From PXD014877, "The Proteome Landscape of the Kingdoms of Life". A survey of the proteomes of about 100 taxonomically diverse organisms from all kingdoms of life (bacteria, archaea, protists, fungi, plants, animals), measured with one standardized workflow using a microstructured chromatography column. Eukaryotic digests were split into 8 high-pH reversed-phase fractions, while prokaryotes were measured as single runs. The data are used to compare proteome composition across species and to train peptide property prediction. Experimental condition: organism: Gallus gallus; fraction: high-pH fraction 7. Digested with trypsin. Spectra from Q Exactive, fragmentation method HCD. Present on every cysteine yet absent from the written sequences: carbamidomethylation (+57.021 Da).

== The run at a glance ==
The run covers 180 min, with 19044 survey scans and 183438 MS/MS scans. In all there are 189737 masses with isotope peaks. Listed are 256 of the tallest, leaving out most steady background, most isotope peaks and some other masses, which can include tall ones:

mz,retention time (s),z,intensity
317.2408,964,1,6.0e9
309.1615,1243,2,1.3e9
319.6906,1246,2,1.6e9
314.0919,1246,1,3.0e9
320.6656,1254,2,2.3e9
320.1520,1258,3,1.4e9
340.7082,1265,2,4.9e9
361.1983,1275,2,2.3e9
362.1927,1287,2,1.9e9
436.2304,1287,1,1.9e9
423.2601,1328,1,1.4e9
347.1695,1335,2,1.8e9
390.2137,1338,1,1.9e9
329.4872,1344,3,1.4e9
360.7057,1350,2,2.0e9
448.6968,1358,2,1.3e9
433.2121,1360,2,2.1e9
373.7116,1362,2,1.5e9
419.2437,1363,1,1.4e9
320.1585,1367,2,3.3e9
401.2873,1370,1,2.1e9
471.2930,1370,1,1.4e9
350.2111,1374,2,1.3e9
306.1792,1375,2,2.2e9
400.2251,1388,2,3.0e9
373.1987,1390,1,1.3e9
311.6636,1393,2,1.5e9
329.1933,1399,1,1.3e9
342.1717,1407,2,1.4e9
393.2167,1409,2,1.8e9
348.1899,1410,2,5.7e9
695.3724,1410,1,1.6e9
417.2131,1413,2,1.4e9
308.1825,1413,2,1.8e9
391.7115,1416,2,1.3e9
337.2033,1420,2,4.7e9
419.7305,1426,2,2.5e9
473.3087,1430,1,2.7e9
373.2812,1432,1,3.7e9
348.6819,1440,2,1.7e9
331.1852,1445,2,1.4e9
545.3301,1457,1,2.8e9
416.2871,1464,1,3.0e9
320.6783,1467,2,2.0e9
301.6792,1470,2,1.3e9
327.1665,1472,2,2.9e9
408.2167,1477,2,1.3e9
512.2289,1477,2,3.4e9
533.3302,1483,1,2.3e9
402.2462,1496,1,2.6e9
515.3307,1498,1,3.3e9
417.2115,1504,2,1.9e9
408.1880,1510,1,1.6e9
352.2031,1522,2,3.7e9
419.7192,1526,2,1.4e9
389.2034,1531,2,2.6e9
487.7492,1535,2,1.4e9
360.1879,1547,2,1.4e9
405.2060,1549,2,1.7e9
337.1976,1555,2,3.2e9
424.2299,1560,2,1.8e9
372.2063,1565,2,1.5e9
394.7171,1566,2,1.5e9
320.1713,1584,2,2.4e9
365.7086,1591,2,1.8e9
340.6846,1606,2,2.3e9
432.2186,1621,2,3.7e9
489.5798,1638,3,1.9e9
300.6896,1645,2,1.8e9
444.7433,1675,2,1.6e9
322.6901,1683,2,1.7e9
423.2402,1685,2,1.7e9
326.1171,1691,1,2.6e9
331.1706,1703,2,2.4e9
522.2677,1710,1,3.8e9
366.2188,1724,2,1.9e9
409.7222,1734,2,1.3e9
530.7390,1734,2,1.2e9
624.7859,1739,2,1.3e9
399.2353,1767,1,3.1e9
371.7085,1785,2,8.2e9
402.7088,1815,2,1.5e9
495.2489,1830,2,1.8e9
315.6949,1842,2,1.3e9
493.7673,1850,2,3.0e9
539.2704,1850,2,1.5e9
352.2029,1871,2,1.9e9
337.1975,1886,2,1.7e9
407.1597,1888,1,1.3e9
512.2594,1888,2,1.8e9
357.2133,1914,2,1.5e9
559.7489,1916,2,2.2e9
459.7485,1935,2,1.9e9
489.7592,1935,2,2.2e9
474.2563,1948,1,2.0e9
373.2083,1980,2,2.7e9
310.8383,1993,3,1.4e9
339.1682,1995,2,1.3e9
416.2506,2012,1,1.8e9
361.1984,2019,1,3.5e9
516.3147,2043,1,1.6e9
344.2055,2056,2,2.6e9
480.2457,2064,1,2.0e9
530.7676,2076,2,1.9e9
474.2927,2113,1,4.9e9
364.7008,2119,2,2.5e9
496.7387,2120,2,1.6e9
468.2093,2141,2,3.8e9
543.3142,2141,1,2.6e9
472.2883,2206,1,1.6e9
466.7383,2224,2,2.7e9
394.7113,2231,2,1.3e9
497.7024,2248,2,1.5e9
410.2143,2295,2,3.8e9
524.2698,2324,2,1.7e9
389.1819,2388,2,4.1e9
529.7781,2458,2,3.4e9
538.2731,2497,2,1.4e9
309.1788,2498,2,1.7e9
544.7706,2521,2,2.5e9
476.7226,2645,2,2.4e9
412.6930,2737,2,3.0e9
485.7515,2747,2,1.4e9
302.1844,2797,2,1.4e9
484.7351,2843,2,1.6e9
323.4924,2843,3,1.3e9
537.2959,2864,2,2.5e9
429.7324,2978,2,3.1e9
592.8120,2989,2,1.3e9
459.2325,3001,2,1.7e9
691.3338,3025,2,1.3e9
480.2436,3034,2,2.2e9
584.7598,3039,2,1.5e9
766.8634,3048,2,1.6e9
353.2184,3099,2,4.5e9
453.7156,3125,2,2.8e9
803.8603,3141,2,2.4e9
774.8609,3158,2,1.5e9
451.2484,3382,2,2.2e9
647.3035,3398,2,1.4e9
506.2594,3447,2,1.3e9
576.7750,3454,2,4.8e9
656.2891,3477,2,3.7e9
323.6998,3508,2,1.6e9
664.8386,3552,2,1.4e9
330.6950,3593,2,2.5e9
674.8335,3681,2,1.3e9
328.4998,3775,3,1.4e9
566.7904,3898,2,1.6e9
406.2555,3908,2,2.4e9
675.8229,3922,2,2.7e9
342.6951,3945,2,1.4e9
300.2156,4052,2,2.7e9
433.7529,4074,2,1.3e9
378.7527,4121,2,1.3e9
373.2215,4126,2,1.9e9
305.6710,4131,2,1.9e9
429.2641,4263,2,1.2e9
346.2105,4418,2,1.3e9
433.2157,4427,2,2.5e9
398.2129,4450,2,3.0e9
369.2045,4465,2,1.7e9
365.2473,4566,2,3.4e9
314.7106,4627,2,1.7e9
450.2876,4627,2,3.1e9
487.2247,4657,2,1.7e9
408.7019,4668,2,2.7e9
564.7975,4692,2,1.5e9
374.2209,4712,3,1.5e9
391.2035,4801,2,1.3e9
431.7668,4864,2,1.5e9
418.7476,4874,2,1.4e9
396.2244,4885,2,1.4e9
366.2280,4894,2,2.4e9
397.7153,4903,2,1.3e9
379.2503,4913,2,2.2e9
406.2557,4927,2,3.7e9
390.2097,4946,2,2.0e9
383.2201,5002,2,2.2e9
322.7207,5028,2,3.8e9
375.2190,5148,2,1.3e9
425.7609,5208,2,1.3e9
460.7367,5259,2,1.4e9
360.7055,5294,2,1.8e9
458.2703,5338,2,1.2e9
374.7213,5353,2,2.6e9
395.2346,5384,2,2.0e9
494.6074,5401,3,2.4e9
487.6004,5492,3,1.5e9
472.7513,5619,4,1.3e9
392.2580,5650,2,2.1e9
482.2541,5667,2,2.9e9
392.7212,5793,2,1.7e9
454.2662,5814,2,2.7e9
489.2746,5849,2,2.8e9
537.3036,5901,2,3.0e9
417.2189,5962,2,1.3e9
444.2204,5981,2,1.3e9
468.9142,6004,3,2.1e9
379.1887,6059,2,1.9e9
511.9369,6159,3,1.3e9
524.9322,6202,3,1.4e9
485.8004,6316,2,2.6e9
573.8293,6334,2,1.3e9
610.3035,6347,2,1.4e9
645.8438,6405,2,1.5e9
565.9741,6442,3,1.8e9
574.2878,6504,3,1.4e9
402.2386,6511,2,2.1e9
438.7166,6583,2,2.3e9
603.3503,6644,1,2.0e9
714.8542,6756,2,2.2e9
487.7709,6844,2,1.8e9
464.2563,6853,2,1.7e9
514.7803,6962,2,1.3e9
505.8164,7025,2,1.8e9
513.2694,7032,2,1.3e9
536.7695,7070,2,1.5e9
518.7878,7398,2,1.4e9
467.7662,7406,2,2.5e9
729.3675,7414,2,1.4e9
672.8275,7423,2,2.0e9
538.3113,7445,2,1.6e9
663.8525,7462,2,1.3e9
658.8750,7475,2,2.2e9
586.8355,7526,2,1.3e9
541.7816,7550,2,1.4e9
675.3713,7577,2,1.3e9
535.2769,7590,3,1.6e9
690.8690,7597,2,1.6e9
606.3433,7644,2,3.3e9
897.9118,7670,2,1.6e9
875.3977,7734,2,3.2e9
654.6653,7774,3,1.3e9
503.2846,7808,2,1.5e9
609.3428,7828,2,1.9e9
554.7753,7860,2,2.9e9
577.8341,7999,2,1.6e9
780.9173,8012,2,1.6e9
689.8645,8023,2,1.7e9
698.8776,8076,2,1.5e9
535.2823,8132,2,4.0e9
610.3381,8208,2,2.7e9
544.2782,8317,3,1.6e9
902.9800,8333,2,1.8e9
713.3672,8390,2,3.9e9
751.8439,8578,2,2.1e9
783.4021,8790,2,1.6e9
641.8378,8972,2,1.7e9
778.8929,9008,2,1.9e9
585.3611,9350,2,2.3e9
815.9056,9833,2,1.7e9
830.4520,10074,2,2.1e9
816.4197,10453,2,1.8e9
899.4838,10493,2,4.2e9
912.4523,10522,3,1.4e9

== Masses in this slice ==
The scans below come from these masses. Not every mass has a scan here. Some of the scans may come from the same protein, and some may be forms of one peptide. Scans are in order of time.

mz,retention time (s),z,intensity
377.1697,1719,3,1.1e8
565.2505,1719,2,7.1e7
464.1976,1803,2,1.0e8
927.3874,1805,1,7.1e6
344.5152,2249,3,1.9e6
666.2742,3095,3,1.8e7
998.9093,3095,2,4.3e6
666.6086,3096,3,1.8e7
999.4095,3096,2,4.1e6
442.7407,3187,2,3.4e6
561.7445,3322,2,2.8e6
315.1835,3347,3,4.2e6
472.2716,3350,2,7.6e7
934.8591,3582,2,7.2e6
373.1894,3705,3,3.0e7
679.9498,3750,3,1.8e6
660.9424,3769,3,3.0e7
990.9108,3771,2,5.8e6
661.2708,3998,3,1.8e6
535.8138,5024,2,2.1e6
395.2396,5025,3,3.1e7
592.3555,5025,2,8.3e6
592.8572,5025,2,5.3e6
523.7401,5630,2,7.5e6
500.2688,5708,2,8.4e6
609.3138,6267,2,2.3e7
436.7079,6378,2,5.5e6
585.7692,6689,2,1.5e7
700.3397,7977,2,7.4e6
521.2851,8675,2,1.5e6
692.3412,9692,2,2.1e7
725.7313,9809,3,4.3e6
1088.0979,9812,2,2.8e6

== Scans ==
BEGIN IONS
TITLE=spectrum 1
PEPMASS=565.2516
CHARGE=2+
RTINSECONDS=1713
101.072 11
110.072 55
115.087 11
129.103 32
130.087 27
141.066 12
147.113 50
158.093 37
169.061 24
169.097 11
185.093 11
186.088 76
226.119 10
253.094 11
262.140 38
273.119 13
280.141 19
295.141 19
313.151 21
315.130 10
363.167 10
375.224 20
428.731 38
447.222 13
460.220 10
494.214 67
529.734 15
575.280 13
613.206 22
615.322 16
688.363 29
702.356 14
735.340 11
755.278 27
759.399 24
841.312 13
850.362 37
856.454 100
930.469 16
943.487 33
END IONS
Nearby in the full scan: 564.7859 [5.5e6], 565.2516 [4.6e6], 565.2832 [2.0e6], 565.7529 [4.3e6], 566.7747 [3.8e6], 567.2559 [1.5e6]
First choice: AAHDNMDIDK
Confidence in the match: firm, 99%
Annotated peaks:
147.113 → y1
262.140 → y2
375.224 → y3
735.340 → y6
850.362 → y7
494.214 → y8^2+
529.734 → y9^2+
280.141 → b3
755.278 → b7
129.103 → y1-18
130.087 → y1-17
115.087 → a2
110.072 → H immonium

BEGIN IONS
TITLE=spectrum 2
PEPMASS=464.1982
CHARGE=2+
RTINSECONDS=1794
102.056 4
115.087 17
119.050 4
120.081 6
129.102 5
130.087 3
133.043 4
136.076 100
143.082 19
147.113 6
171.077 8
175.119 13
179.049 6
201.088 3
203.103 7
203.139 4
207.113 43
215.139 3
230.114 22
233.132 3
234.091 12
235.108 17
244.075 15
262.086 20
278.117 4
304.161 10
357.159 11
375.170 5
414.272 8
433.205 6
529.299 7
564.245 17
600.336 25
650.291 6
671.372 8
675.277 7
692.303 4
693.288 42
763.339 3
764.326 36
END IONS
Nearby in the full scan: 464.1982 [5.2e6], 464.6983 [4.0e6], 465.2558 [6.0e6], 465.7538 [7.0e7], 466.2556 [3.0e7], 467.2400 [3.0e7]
First choice: YAEMEER
Confidence in the match: firm, 98%
Annotated peaks:
175.119 → y1
304.161 → y2
433.205 → y3
564.245 → y4
693.288 → y5
764.326 → y6
235.108 → b2
675.277 → y5-18
207.113 → a2
201.088 → internal-AE
102.056 → E immonium
136.076 → Y immonium

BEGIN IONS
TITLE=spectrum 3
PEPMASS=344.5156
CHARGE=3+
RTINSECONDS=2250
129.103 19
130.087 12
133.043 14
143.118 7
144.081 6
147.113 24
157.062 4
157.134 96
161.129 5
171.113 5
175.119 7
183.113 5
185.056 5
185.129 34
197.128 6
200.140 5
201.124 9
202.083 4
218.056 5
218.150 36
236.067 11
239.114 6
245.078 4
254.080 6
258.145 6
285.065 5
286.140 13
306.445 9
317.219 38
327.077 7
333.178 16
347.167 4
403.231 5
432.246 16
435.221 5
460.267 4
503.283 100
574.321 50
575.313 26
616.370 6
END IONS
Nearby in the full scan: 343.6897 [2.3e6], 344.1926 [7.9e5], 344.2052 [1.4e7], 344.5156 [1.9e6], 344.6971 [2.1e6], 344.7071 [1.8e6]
First choice: THPFLSSNK at M+1
Confidence in the match: tentative, 45%
Could also be: KAEQELGEK (speculative, 25%)
The evidence is split between these peptides.
Annotated peaks, taking the likeliest candidate:
147.113 → y1
435.221 → y4
239.114 → b2
129.103 → y1-18
130.087 → y1-17
333.178 → b6-18^2+

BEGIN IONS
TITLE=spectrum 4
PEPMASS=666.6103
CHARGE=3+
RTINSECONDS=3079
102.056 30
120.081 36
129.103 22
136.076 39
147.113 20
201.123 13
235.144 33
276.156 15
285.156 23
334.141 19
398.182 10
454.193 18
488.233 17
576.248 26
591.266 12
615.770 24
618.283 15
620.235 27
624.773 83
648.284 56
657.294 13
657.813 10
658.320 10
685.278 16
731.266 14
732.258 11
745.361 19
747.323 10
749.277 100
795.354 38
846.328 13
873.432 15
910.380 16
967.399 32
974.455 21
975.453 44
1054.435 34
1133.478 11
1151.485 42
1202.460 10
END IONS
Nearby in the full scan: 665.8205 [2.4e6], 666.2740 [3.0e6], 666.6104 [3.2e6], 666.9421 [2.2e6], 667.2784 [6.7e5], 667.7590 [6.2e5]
First choice: KNDM(ox)DEPPSGDFGGEEEK at M+1
Confidence in the match: firm, 99%
Annotated peaks:
147.113 → y1
276.156 → y2
591.266 → y5
648.284 → y6
795.354 → y7
398.182 → y7^2+
910.380 → y8
967.399 → y9
1054.435 → y10
1151.485 → y11
576.248 → y11^2+
624.773 → y12^2+
620.235 → b5
749.277 → b6
846.328 → b7
1202.460 → b11
129.103 → y1-18
1133.478 → y11-18
615.770 → y12-18^2+
685.278 → b6-64
731.266 → b6-18
732.258 → b6-17
454.193 → internal-PPSGD
102.056 → E immonium
120.081 → F immonium

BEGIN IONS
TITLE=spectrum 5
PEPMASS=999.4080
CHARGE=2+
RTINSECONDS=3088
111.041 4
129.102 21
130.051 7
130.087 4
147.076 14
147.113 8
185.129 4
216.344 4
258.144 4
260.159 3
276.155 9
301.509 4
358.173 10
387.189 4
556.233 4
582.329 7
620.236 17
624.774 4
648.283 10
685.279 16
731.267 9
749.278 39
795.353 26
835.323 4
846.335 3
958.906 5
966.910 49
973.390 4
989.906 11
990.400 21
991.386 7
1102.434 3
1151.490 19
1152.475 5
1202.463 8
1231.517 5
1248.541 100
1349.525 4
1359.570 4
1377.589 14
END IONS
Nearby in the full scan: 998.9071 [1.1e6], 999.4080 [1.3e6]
First choice: KNDM(ox)DEPPSGDFGGEEEK at M+1
Confidence in the match: good, 90%
Annotated peaks:
147.113 → y1
276.155 → y2
648.283 → y6
795.353 → y7
1151.490 → y11
1248.541 → y12
624.774 → y12^2+
1377.589 → y13
358.173 → b3
620.236 → b5
749.278 → b6
846.335 → b7
1202.463 → b11
1349.525 → b12
129.102 → y1-18
130.087 → y1-17
258.144 → y2-18
387.189 → y3-18
1231.517 → y12-17
1359.570 → y13-18
556.233 → b5-64
685.279 → b6-64
731.267 → b6-18
966.910 → precursor-64^2+
989.906 → precursor-18^2+
990.400 → precursor-17^2+

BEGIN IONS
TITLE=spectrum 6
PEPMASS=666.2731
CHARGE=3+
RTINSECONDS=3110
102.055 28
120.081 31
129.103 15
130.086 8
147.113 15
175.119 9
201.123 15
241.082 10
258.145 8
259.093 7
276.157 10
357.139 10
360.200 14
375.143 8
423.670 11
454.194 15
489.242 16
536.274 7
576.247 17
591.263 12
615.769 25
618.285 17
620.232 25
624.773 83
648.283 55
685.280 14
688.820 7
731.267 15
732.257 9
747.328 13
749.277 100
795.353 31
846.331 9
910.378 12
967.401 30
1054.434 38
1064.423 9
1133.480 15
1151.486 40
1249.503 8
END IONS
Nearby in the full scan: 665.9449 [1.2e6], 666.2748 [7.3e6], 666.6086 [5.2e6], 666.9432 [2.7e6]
First choice: KNDM(ox)DEPPSGDFGGEEEK
Confidence in the match: firm, 99%
Annotated peaks:
147.113 → y1
276.157 → y2
591.263 → y5
648.283 → y6
795.353 → y7
910.378 → y8
967.401 → y9
1054.434 → y10
1151.486 → y11
576.247 → y11^2+
624.773 → y12^2+
620.232 → b5
749.277 → b6
375.143 → b6^2+
846.331 → b7
423.670 → b7^2+
129.103 → y1-18
130.086 → y1-17
258.145 → y2-18
1133.480 → y11-18
615.769 → y12-18^2+
685.280 → b6-64
731.267 → b6-18
732.257 → b6-17
241.082 → internal-EE-18
259.093 → internal-EE
357.139 → internal-PSGD
454.194 → internal-PPSGD
102.055 → E immonium
120.081 → F immonium

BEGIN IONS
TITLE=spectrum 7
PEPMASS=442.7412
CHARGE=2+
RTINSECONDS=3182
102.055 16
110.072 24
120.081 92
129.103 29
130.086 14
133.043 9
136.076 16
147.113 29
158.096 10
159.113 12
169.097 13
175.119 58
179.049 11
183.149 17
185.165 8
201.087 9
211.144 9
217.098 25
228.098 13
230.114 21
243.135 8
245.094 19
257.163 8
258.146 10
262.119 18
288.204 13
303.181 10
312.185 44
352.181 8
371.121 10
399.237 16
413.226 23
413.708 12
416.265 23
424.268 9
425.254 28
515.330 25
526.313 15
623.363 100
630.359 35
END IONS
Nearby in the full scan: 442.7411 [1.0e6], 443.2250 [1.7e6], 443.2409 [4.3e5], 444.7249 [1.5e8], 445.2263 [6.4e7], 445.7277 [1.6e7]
First choice: FNPLTHR
Confidence in the match: good, 90%
Annotated peaks:
175.119 → y1
413.226 → y3
526.313 → y4
623.363 → y5
312.185 → y5^2+
262.119 → b2
303.181 → y5-18^2+
245.094 → b2-17
183.149 → internal-PL-28
211.144 → internal-PL
110.072 → H immonium
120.081 → F immonium

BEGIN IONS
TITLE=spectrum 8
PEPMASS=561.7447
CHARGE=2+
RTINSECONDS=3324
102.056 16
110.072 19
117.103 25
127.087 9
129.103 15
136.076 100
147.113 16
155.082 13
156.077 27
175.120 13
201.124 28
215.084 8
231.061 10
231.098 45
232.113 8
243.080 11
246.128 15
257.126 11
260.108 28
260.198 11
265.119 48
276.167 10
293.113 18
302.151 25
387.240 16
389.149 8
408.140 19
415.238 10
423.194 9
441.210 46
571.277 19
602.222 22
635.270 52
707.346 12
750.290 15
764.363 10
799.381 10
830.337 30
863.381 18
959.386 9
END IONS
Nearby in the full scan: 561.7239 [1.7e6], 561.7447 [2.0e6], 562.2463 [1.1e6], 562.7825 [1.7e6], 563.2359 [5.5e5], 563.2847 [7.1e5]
First choice: VCLDPDM(ox)EK
Confidence in the match: firm, 99%
Annotated peaks:
147.113 → y1
423.194 → y3
635.270 → y5
750.290 → y6
863.381 → y7
260.108 → b2
129.103 → y1-18
799.381 → y7-64
232.113 → a2
102.056 → E immonium

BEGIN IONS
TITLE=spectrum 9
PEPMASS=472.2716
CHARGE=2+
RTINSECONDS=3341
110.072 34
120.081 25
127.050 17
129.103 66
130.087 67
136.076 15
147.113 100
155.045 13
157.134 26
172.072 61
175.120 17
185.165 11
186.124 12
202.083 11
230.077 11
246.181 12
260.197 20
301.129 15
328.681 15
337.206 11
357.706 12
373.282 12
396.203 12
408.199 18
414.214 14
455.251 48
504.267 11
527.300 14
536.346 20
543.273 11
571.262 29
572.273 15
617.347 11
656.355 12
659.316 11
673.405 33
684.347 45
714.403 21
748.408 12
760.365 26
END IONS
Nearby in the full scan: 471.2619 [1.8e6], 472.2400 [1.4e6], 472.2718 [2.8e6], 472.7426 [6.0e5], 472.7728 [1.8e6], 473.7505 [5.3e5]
First choice: GNVHYLIK
Confidence in the match: firm, 99%
Annotated peaks:
147.113 → y1
260.197 → y2
373.282 → y3
536.346 → y4
673.405 → y5
337.206 → y5^2+
172.072 → b2
408.199 → b4
571.262 → b5
684.347 → b6
129.103 → y1-18
130.087 → y1-17
155.045 → b2-17
656.355 → a6
301.129 → internal-HY
414.214 → internal-HYL
527.300 → internal-HYLI
110.072 → H immonium
136.076 → Y immonium

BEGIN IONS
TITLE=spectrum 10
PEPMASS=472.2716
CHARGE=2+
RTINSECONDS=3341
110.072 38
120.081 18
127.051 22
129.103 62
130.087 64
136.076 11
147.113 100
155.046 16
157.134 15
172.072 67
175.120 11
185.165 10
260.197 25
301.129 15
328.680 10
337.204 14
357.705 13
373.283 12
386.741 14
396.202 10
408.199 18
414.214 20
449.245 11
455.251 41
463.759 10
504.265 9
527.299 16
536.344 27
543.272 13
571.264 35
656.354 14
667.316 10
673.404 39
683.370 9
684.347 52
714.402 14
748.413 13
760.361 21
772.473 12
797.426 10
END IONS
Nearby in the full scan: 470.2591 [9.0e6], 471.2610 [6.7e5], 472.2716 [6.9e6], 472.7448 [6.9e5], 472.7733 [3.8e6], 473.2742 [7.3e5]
The same precursor as scan 9 and at about the same time. The peaks in common include that scan's b5, b6, y1, y2, y3, y4, y5 and y5^2+.
First choice: GNVHYLIK
Confidence in the match: firm, 99%
Annotated peaks:
147.113 → y1
260.197 → y2
373.283 → y3
536.344 → y4
673.404 → y5
337.204 → y5^2+
772.473 → y6
386.741 → y6^2+
172.072 → b2
408.199 → b4
571.264 → b5
684.347 → b6
797.426 → b7
129.103 → y1-18
130.087 → y1-17
155.046 → b2-17
667.316 → b6-17
543.272 → a5
656.354 → a6
463.759 → precursor-17^2+
301.129 → internal-HY
414.214 → internal-HYL
527.299 → internal-HYLI
110.072 → H immonium
136.076 → Y immonium

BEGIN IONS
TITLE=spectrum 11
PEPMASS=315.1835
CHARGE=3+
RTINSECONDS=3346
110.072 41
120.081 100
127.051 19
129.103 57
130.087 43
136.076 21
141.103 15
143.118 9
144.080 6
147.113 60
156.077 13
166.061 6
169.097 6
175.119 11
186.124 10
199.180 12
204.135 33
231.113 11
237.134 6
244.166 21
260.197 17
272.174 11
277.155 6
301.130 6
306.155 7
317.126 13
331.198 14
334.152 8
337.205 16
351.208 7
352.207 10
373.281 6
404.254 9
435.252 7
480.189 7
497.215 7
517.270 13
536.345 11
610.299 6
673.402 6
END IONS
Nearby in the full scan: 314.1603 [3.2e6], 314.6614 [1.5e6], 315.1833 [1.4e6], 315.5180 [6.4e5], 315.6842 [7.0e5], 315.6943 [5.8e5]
Same neutral mass as scan 9, in a different charge state and at about the same time. The peaks in common include that scan's y1, y2, y3, y4, y5 and y5^2+.
First choice: GNVHYLIK
Confidence in the match: firm, 99%
Annotated peaks:
147.113 → y1
260.197 → y2
373.281 → y3
536.345 → y4
673.402 → y5
337.205 → y5^2+
129.103 → y1-18
130.087 → y1-17
435.252 → y7-17^2+
110.072 → H immonium
136.076 → Y immonium

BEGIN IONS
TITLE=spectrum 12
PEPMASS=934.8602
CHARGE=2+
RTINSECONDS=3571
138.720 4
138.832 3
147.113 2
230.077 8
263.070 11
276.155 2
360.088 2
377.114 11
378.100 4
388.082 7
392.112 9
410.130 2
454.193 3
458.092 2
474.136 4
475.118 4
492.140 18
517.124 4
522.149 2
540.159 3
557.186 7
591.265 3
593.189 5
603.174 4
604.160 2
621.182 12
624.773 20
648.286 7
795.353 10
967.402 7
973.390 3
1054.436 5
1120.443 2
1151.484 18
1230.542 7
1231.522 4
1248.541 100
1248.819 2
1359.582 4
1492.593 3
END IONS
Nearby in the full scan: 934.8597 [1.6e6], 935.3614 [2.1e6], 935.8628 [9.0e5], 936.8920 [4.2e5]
Compared with scan 6, the neutral mass is about 128.09 Da lighter. Recurring here: scan 6's y2, y5, y6, y7, y9, y10, y11 and y12^2+. Moved by the same mass: scan 6's b5 to 492.140 (b4 here), b6 to 621.182 (b5 here).
First choice: NDM(ox)DEPPSGDFGGEEEK
Confidence in the match: firm, 99%
Annotated peaks:
147.113 → y1
276.155 → y2
591.265 → y5
648.286 → y6
795.353 → y7
967.402 → y9
1054.436 → y10
1151.484 → y11
1248.541 → y12
624.773 → y12^2+
230.077 → b2
377.114 → b3
492.140 → b4
621.182 → b5
1230.542 → y12-18
1231.522 → y12-17
1359.582 → y13-18
360.088 → b3-17
474.136 → b4-18
475.118 → b4-17
557.186 → b5-64
603.174 → b5-18
604.160 → b5-17
593.189 → a5
263.070 → internal-DM(ox)
378.100 → internal-DM(ox)D
392.112 → internal-M(ox)DE
454.193 → internal-PPSGD

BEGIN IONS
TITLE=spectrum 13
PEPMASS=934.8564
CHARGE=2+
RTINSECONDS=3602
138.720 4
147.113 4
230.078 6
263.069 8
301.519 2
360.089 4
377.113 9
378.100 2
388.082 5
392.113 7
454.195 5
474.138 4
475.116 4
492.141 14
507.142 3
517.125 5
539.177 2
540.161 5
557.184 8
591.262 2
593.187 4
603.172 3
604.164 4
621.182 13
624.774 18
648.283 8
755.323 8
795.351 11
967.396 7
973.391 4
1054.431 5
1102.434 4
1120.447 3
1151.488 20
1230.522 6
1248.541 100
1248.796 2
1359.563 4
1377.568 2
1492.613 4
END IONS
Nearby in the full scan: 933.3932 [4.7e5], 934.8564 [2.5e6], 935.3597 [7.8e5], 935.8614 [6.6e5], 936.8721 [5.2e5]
Same precursor as scan 12. Shared peaks include that scan's y5, y6, y7, y9, y10, y11, y12 and y12^2+.
First choice: NDM(ox)DEPPSGDFGGEEEK
Confidence in the match: firm, 99%
Annotated peaks:
147.113 → y1
591.262 → y5
648.283 → y6
795.351 → y7
967.396 → y9
1054.431 → y10
1151.488 → y11
1248.541 → y12
624.774 → y12^2+
1492.613 → y14
230.078 → b2
377.113 → b3
492.141 → b4
621.182 → b5
1230.522 → y12-18
1359.563 → y13-18
360.089 → b3-17
475.116 → b4-17
557.184 → b5-64
603.172 → b5-18
593.187 → a5
263.069 → internal-DM(ox)
378.100 → internal-DM(ox)D
392.113 → internal-M(ox)DE
454.195 → internal-PPSGD
507.142 → internal-DM(ox)DE

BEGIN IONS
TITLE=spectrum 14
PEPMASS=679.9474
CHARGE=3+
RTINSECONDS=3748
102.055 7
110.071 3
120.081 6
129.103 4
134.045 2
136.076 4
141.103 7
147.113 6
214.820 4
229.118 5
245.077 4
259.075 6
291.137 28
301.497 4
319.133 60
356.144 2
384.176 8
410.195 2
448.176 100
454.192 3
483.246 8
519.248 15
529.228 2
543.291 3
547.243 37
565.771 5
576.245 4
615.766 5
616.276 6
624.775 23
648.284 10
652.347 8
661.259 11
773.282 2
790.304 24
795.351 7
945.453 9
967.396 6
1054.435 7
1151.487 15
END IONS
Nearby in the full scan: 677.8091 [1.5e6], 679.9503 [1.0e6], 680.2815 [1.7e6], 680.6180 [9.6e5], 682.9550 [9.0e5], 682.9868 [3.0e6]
First choice: unidentified

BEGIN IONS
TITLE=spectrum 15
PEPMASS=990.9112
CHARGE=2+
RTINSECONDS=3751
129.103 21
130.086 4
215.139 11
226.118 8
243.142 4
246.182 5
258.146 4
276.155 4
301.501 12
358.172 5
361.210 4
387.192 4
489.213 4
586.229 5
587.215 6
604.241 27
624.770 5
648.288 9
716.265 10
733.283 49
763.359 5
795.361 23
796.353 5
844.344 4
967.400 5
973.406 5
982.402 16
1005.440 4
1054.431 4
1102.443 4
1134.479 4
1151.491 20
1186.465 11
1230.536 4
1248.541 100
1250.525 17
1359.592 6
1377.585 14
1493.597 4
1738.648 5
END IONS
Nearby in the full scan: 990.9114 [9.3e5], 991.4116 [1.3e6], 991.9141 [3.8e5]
Compared with scan 6, the neutral mass is about 15.99 Da lighter. Recurring here: that scan's y2, y6, y7, y9, y10, y11 and y12^2+. Moved by the same mass: scan 6's b5 to 604.241, b6 to 733.283.
First choice: KNDMDEPPSGDFGGEEEK
Confidence in the match: firm, 99%
Annotated peaks:
276.155 → y2
648.288 → y6
795.361 → y7
967.400 → y9
1054.431 → y10
1151.491 → y11
1248.541 → y12
624.770 → y12^2+
1377.585 → y13
243.142 → b2
358.172 → b3
489.213 → b4
604.241 → b5
733.283 → b6
1186.465 → b11
129.103 → y1-18
130.086 → y1-17
258.146 → y2-18
387.192 → y3-18
1230.536 → y12-18
226.118 → b2-17
586.229 → b5-18
587.215 → b5-17
716.265 → b6-17
844.344 → b16-18^2+
982.402 → precursor-17^2+

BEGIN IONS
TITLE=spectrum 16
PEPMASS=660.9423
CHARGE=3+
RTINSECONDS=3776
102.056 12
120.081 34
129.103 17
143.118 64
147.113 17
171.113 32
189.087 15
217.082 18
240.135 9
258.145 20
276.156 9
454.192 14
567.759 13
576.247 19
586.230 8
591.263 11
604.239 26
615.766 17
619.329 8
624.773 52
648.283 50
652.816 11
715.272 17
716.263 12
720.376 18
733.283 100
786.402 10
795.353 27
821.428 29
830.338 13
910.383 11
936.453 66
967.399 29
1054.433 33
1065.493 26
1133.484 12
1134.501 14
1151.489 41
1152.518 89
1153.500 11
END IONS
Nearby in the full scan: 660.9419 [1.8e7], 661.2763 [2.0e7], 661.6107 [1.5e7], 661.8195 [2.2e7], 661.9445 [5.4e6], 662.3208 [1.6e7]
The same neutral mass as scan 15, in a different charge state and at about the same time. The peaks in common include that scan's b6, y2, y6, y7, y9, y10, y11 and y12^2+.
First choice: KNDMDEPPSGDFGGEEEK
Confidence in the match: firm, 99%
Annotated peaks:
147.113 → y1
276.156 → y2
591.263 → y5
648.283 → y6
795.353 → y7
910.383 → y8
967.399 → y9
1054.433 → y10
1151.489 → y11
576.247 → y11^2+
624.773 → y12^2+
604.239 → b5
733.283 → b6
830.338 → b7
129.103 → y1-18
258.145 → y2-18
1133.484 → y11-18
615.766 → y12-18^2+
586.230 → b5-18
715.272 → b6-18
716.263 → b6-17
454.192 → internal-PPSGD
102.056 → E immonium
120.081 → F immonium

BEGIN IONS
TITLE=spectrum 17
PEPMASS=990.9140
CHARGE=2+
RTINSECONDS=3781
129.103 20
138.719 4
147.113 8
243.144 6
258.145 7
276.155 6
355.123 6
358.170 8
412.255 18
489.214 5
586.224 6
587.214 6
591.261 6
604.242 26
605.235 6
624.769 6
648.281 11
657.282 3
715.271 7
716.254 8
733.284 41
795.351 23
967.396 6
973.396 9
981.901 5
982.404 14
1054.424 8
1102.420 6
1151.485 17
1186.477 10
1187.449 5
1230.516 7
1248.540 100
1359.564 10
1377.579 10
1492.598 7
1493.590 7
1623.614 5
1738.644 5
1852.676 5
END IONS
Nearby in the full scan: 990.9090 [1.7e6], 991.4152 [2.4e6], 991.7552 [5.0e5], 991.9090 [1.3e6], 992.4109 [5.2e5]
Same precursor as scan 15. Shared peaks include that scan's y6, y7, y9, y10, y11, y12, y12^2+ and y13.
First choice: KNDMDEPPSGDFGGEEEK
Confidence in the match: firm, 99%
Annotated peaks:
147.113 → y1
276.155 → y2
591.261 → y5
648.281 → y6
795.351 → y7
967.396 → y9
1054.424 → y10
1151.485 → y11
1248.540 → y12
624.769 → y12^2+
1377.579 → y13
1492.598 → y14
1738.644 → y16
243.144 → b2
358.170 → b3
489.214 → b4
604.242 → b5
733.284 → b6
1186.477 → b11
129.103 → y1-18
258.145 → y2-18
1230.516 → y12-18
1359.564 → y13-18
586.224 → b5-18
587.214 → b5-17
715.271 → b6-18
716.254 → b6-17
981.901 → precursor-18^2+
982.404 → precursor-17^2+
1493.590 → y14 isotope

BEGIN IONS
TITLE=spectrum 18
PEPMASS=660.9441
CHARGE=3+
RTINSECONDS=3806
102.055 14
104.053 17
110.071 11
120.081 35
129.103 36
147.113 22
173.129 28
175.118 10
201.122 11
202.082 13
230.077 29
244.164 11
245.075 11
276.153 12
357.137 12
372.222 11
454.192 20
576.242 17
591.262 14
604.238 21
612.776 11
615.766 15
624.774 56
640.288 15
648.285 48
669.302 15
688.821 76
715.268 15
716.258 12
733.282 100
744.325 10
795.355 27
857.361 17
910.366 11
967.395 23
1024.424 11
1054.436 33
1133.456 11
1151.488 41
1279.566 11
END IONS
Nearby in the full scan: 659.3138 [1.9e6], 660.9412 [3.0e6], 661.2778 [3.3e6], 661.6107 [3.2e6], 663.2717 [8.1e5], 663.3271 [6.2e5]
The same neutral mass as scan 15, in a different charge state. Shared peaks include scan 15's b6, y2, y6, y7, y9, y10, y11 and y12^2+.
First choice: KNDMDEPPSGDFGGEEEK
Confidence in the match: firm, 99%
Annotated peaks:
147.113 → y1
276.153 → y2
591.262 → y5
648.285 → y6
795.355 → y7
910.366 → y8
967.395 → y9
1054.436 → y10
1151.488 → y11
576.242 → y11^2+
624.774 → y12^2+
604.238 → b5
733.282 → b6
129.103 → y1-18
1133.456 → y11-18
615.766 → y12-18^2+
715.268 → b6-18
716.258 → b6-17
202.082 → internal-ND-28
230.077 → internal-ND
245.075 → internal-DE
454.192 → internal-PPSGD
102.055 → E immonium
104.053 → M immonium
120.081 → F immonium

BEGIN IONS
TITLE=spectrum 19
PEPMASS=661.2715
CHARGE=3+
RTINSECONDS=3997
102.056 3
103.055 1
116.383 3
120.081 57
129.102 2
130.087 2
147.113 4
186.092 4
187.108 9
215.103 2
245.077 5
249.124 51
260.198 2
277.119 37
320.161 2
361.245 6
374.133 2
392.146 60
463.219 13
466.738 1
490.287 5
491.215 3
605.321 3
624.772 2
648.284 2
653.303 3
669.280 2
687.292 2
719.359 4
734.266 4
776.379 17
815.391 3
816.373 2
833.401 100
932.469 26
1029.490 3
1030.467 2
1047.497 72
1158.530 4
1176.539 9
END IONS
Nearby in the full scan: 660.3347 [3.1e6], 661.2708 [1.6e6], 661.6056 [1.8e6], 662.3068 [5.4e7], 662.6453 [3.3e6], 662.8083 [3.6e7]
First choice: no confident match

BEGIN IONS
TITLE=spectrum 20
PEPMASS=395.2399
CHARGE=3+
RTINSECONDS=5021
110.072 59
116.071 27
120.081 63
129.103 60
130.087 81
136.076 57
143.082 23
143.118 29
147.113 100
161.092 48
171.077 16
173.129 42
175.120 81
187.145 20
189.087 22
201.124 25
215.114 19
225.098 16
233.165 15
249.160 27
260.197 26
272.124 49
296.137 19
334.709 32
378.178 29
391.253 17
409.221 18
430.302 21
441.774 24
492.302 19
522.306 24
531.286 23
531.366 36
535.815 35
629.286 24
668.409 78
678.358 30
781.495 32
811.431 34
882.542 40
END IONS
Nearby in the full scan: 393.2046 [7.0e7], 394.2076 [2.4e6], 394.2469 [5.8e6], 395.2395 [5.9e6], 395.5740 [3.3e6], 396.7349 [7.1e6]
First choice: ISTTLHTGLIK
Confidence in the match: firm, 99%
Annotated peaks:
147.113 → y1
260.197 → y2
187.145 → y3^2+
430.302 → y4
668.409 → y6
334.709 → y6^2+
781.495 → y7
391.253 → y7^2+
882.542 → y8
441.774 → y8^2+
492.302 → y9^2+
535.815 → y10^2+
201.124 → b2
811.431 → b8
129.103 → y1-18
130.087 → y1-17
173.129 → a2
161.092 → internal-ST-28
171.077 → internal-ST-18
189.087 → internal-ST
296.137 → internal-HTG
409.221 → internal-LHTG
110.072 → H immonium

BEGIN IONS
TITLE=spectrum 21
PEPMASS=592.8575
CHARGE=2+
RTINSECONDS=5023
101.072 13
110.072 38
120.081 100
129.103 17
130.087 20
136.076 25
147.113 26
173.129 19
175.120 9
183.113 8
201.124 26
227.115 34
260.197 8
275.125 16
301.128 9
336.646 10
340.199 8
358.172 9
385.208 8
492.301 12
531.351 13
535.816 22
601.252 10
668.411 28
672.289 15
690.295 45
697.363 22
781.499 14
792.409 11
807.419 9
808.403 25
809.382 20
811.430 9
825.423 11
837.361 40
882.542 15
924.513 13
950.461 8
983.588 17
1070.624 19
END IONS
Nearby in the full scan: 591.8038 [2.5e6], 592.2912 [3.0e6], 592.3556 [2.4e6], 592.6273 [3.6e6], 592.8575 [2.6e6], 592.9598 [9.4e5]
First choice: ISTTLHTGLIK at M+1
Confidence in the match: firm, 99%
Annotated peaks:
147.113 → y1
260.197 → y2
531.351 → y5
668.411 → y6
781.499 → y7
882.542 → y8
983.588 → y9
492.301 → y9^2+
1070.624 → y10
535.816 → y10^2+
201.124 → b2
811.430 → b8
924.513 → b9
129.103 → y1-18
130.087 → y1-17
183.113 → b2-18
385.208 → b4-18
173.129 → a2
110.072 → H immonium

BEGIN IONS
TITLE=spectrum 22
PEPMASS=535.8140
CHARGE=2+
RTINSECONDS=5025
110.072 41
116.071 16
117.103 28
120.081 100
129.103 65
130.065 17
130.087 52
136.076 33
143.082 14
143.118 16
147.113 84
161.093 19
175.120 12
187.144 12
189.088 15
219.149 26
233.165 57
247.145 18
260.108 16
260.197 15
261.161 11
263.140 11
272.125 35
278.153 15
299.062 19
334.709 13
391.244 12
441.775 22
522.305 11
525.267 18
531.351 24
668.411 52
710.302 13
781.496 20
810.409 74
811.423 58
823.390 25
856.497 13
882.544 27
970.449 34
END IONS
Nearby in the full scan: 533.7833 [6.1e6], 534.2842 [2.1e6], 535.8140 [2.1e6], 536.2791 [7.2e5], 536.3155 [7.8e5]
Relative to scan 20, this peptide measures about 113.08 Da lighter. The two peak together, so the shorter may have broken off the longer in the ion source. Shared peaks include scan 20's y1, y2, y6, y6^2+, y7, y8 and y8^2+.
First choice: STTLHTGLIK
Confidence in the match: firm, 99%
Annotated peaks:
147.113 → y1
260.197 → y2
531.351 → y5
668.411 → y6
334.709 → y6^2+
781.496 → y7
882.544 → y8
441.775 → y8^2+
189.088 → b2
129.103 → y1-18
130.087 → y1-17
272.125 → b3-18
161.093 → a2
110.072 → H immonium

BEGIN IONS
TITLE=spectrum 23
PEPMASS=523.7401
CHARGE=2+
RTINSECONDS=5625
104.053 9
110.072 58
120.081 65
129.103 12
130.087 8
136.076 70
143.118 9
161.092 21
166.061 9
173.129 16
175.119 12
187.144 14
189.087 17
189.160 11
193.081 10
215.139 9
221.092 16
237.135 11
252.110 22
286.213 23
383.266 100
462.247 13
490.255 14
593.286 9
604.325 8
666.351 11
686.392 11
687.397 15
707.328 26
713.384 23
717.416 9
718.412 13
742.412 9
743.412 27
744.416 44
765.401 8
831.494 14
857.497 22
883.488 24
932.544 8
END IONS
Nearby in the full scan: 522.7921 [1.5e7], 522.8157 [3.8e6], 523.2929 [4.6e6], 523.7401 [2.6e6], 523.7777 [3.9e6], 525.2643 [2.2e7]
First choice: HNPLMNFSS
Confidence in the match: fair, 80%
Annotated peaks:
193.081 → y2
252.110 → b2
462.247 → b4
593.286 → b5
707.328 → b6
104.053 → M immonium
110.072 → H immonium
120.081 → F immonium

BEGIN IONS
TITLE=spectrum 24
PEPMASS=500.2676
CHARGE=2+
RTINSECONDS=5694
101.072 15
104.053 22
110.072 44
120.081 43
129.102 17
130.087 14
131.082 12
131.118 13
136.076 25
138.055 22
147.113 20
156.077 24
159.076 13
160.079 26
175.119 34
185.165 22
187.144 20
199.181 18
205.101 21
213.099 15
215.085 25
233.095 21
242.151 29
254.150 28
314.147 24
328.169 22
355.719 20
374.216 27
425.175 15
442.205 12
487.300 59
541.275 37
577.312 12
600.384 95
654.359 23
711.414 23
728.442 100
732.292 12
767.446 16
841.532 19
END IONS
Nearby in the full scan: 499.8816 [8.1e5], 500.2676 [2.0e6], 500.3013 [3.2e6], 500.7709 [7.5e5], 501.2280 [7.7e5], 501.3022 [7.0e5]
First choice: MTLLVQTGH
Confidence in the match: firm, 99%
Annotated peaks:
156.077 → y1
213.099 → y2
314.147 → y3
442.205 → y4
541.275 → y5
654.359 → y6
767.446 → y7
233.095 → b2
425.175 → y4-17
215.085 → b2-18
328.169 → b3-18
205.101 → a2
101.072 → Q immonium
104.053 → M immonium
110.072 → H immonium

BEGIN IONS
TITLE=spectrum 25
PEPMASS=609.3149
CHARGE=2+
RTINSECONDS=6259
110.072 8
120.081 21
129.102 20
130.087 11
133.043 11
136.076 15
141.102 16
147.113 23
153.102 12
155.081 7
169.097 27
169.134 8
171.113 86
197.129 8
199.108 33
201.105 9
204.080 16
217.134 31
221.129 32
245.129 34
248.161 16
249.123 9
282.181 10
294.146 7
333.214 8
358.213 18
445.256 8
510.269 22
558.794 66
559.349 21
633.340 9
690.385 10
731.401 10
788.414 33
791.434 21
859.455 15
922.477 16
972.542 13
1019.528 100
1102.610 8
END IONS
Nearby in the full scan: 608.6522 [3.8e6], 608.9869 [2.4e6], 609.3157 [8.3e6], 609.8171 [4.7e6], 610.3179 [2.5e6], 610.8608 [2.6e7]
First choice: TPPMTMPTITK
Confidence in the match: firm, 99%
Annotated peaks:
147.113 → y1
248.161 → y2
559.349 → y5
690.385 → y6
791.434 → y7
922.477 → y8
1019.528 → y9
510.269 → y9^2+
558.794 → y10^2+
199.108 → b2
129.102 → y1-18
130.087 → y1-17
171.113 → a2

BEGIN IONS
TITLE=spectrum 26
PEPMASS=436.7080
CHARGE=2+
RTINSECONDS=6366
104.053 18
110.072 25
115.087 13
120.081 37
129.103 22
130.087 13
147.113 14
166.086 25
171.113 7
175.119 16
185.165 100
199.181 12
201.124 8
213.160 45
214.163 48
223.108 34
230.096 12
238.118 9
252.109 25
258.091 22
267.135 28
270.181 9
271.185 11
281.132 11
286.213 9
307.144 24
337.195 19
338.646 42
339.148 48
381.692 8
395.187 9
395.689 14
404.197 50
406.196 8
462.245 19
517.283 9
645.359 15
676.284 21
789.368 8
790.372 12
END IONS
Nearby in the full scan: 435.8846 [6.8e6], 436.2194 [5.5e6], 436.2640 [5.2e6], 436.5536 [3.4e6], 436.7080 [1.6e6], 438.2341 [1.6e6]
First choice: HNPLMNF
Confidence in the match: speculative, 30%
Annotated peaks:
166.086 → y1
252.109 → b2
462.245 → b4
104.053 → M immonium
110.072 → H immonium
120.081 → F immonium

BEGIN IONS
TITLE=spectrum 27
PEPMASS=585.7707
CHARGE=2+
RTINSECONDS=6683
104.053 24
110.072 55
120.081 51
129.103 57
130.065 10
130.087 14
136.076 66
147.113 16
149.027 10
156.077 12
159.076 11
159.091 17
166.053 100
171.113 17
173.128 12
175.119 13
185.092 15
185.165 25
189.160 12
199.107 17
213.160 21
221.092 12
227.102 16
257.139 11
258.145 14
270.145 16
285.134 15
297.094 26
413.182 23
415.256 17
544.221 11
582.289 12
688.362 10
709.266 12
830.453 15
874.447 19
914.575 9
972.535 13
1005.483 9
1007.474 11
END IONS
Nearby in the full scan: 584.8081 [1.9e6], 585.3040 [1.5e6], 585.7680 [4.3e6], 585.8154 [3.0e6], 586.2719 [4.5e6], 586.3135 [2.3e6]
First choice: YGIKPEWMM(ox)
Confidence in the match: firm, 99%
Annotated peaks:
166.053 → y1
297.094 → y2
709.266 → y5
1007.474 → y8
221.092 → b2
688.362 → b6
874.447 → b7
1005.483 → b8
413.182 → internal-PEW
544.221 → internal-PEWM
104.053 → M immonium
136.076 → Y immonium
159.091 → W immonium

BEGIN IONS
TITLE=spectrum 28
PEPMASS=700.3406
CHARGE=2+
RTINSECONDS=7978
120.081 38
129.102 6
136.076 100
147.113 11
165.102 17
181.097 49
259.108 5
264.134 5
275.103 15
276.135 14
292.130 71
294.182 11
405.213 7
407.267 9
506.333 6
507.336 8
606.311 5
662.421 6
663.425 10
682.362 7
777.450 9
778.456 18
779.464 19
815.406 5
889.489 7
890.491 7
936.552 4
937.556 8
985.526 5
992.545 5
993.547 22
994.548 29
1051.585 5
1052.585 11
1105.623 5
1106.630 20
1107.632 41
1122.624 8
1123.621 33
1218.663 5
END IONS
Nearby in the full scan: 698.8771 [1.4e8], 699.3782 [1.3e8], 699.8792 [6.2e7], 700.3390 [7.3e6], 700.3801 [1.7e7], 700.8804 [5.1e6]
First choice: MGPEGLANLHLTM(ox)
Confidence in the match: tentative, 45%
Annotated peaks:
815.406 → y7
985.526 → y9
606.311 → y11^2+

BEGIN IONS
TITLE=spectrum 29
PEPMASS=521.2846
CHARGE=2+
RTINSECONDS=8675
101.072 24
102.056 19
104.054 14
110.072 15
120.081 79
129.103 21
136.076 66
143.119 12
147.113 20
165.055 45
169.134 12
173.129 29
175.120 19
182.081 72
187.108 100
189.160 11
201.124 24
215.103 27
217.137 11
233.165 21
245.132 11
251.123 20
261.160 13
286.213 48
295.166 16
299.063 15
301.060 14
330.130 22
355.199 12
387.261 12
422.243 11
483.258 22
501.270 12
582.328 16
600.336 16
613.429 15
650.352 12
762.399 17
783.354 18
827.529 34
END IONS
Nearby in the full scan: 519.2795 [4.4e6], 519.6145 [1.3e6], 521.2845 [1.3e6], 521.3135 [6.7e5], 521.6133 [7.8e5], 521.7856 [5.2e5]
First choice: TVQTAVFLY
Confidence in the match: firm, 99%
Annotated peaks:
182.081 → y1
295.166 → y2
201.124 → b2
501.270 → b5
600.336 → b6
483.258 → b5-18
582.328 → b6-18
173.129 → a2
101.072 → Q immonium
120.081 → F immonium
136.076 → Y immonium

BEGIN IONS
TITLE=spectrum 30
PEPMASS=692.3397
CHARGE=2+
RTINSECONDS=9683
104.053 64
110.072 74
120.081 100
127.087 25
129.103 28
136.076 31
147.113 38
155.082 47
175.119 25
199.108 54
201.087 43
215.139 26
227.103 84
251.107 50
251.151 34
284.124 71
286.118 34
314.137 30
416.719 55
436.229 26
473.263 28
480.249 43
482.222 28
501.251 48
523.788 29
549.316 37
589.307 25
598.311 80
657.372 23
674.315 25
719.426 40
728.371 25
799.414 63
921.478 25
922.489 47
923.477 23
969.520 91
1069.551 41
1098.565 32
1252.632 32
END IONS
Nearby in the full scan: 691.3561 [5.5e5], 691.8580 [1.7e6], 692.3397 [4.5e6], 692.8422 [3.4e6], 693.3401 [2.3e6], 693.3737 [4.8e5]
First choice: MGPEGLANLHLTM
Confidence in the match: firm, 99%
Annotated peaks:
251.107 → y2
501.251 → y4
728.371 → y6
799.414 → y7
969.520 → y9
1098.565 → y10
598.311 → y11^2+
1252.632 → y12
286.118 → b3
589.307 → y11-18^2+
284.124 → internal-GPE
436.229 → internal-ANLH
104.053 → M immonium
110.072 → H immonium

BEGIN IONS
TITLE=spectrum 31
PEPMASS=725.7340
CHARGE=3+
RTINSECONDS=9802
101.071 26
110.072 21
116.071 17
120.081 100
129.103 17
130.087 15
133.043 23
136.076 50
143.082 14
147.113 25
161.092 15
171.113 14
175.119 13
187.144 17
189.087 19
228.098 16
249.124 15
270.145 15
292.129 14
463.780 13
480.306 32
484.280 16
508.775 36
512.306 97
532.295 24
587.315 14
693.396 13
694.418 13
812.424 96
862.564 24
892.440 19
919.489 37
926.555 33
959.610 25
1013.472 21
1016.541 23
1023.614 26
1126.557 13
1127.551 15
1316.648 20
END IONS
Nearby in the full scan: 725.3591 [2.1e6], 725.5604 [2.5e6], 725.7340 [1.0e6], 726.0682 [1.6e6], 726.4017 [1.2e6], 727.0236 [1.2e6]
First choice: TPAITPINENTPPAILPIM(ox)R
Confidence in the match: good, 90%
Annotated peaks:
175.119 → y1
532.295 → y4
926.555 → y8
463.780 → y8^2+
1023.614 → y9
512.306 → y9^2+
270.145 → b3
484.280 → b5
694.418 → b7
959.610 → y9-64
480.306 → y9-64^2+
919.489 → b9-18
171.113 → a2

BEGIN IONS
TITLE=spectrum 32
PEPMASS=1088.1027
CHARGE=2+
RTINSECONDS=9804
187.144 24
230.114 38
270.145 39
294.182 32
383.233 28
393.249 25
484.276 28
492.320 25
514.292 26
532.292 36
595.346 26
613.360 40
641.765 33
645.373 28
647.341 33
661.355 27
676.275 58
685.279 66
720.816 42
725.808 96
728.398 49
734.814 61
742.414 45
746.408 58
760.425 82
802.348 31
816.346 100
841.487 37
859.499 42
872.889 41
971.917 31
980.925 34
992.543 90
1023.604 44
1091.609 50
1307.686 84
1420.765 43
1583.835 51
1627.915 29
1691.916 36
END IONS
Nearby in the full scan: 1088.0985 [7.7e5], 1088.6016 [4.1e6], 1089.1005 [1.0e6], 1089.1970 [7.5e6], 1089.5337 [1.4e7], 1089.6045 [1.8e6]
The same neutral mass as scan 31, in a different charge state and at about the same time. Recurring here: scan 31's b3, b5, y4 and y9.
First choice: TPAITPINENTPPAILPIM(ox)R
Confidence in the match: good, 90%
Annotated peaks:
532.292 → y4
645.373 → y5
1023.604 → y9
1691.916 → y15
270.145 → b3
383.233 → b4
484.276 → b5
1627.915 → y15-64

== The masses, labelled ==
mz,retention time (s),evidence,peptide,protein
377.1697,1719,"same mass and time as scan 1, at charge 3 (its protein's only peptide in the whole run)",AAHDNMDIDK,CHMP4B (or a close relative) (rests on one peptide)
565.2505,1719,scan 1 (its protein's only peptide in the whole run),AAHDNMDIDK,CHMP4B (or a close relative) (rests on one peptide)
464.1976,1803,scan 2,YAEMEER,CHD4
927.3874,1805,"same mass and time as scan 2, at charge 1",YAEMEER,CHD4
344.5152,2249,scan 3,THPFLSSNK at M+1 (only a guess),"MT-ND5, if the peptide is right"
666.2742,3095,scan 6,KNDM(ox)DEPPSGDFGGEEEK,CHD4
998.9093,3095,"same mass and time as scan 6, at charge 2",KNDM(ox)DEPPSGDFGGEEEK,CHD4
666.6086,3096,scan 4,KNDM(ox)DEPPSGDFGGEEEK at M+1,CHD4
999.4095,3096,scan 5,KNDM(ox)DEPPSGDFGGEEEK at M+1,CHD4
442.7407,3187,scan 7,FNPLTHR,MT-ND5
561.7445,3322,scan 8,VCLDPDM(ox)EK,CHD4
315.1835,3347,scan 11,GNVHYLIK,CHD4
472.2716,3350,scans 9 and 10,GNVHYLIK,CHD4
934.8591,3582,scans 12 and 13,NDM(ox)DEPPSGDFGGEEEK,CHD4
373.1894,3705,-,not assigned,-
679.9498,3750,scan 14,not assigned,-
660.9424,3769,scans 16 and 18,KNDMDEPPSGDFGGEEEK,CHD4
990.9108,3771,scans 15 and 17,KNDMDEPPSGDFGGEEEK,CHD4
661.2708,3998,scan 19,not assigned,-
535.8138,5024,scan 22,STTLHTGLIK,MT-ND5
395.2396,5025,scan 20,ISTTLHTGLIK,MT-ND5
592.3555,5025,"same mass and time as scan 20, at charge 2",ISTTLHTGLIK,MT-ND5
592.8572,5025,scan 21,ISTTLHTGLIK at M+1,MT-ND5
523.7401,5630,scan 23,HNPLMNFSS (uncertain),"MT-ND5, if the peptide is right"
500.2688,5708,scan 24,MTLLVQTGH,MT-ND5
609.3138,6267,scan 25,TPPMTMPTITK,MT-ND5
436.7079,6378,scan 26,HNPLMNF (only a guess),"MT-ND5, if the peptide is right"
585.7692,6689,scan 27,YGIKPEWMM(ox),CHD4 (or a close relative)
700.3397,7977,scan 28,MGPEGLANLHLTM(ox) (only a guess),"MT-ND5, if the peptide is right"
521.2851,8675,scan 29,TVQTAVFLY,CHD4
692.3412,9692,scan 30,MGPEGLANLHLTM,MT-ND5
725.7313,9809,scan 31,TPAITPINENTPPAILPIM(ox)R,a variant or close relative of MT-ND5
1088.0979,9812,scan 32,TPAITPINENTPPAILPIM(ox)R,a variant or close relative of MT-ND5

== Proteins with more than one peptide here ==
- Scans 2, 4, 5, 6, 8, 9, 10, 11, 12, 13, 15, 16, 17, 18, 27 and 29: 7 peptides of Chromodomain-helicase-DNA-binding protein 4 (CHD4, A0A8V0ZGB8). These scans cover residues 389-397, 571-588, 599-605, 609-617, 630-637 and 752-760 of its 1916 residues. 1 of the peptides could also come from a close relative.
- Scans 7, 20, 21, 22, 24, 25, 30, 31 and 32: 7 peptides of NADH-ubiquinone oxidoreductase chain 5 (MT-ND5, P18940) or of its close relatives. Scans 3, 23, 26 and 28 may belong here too.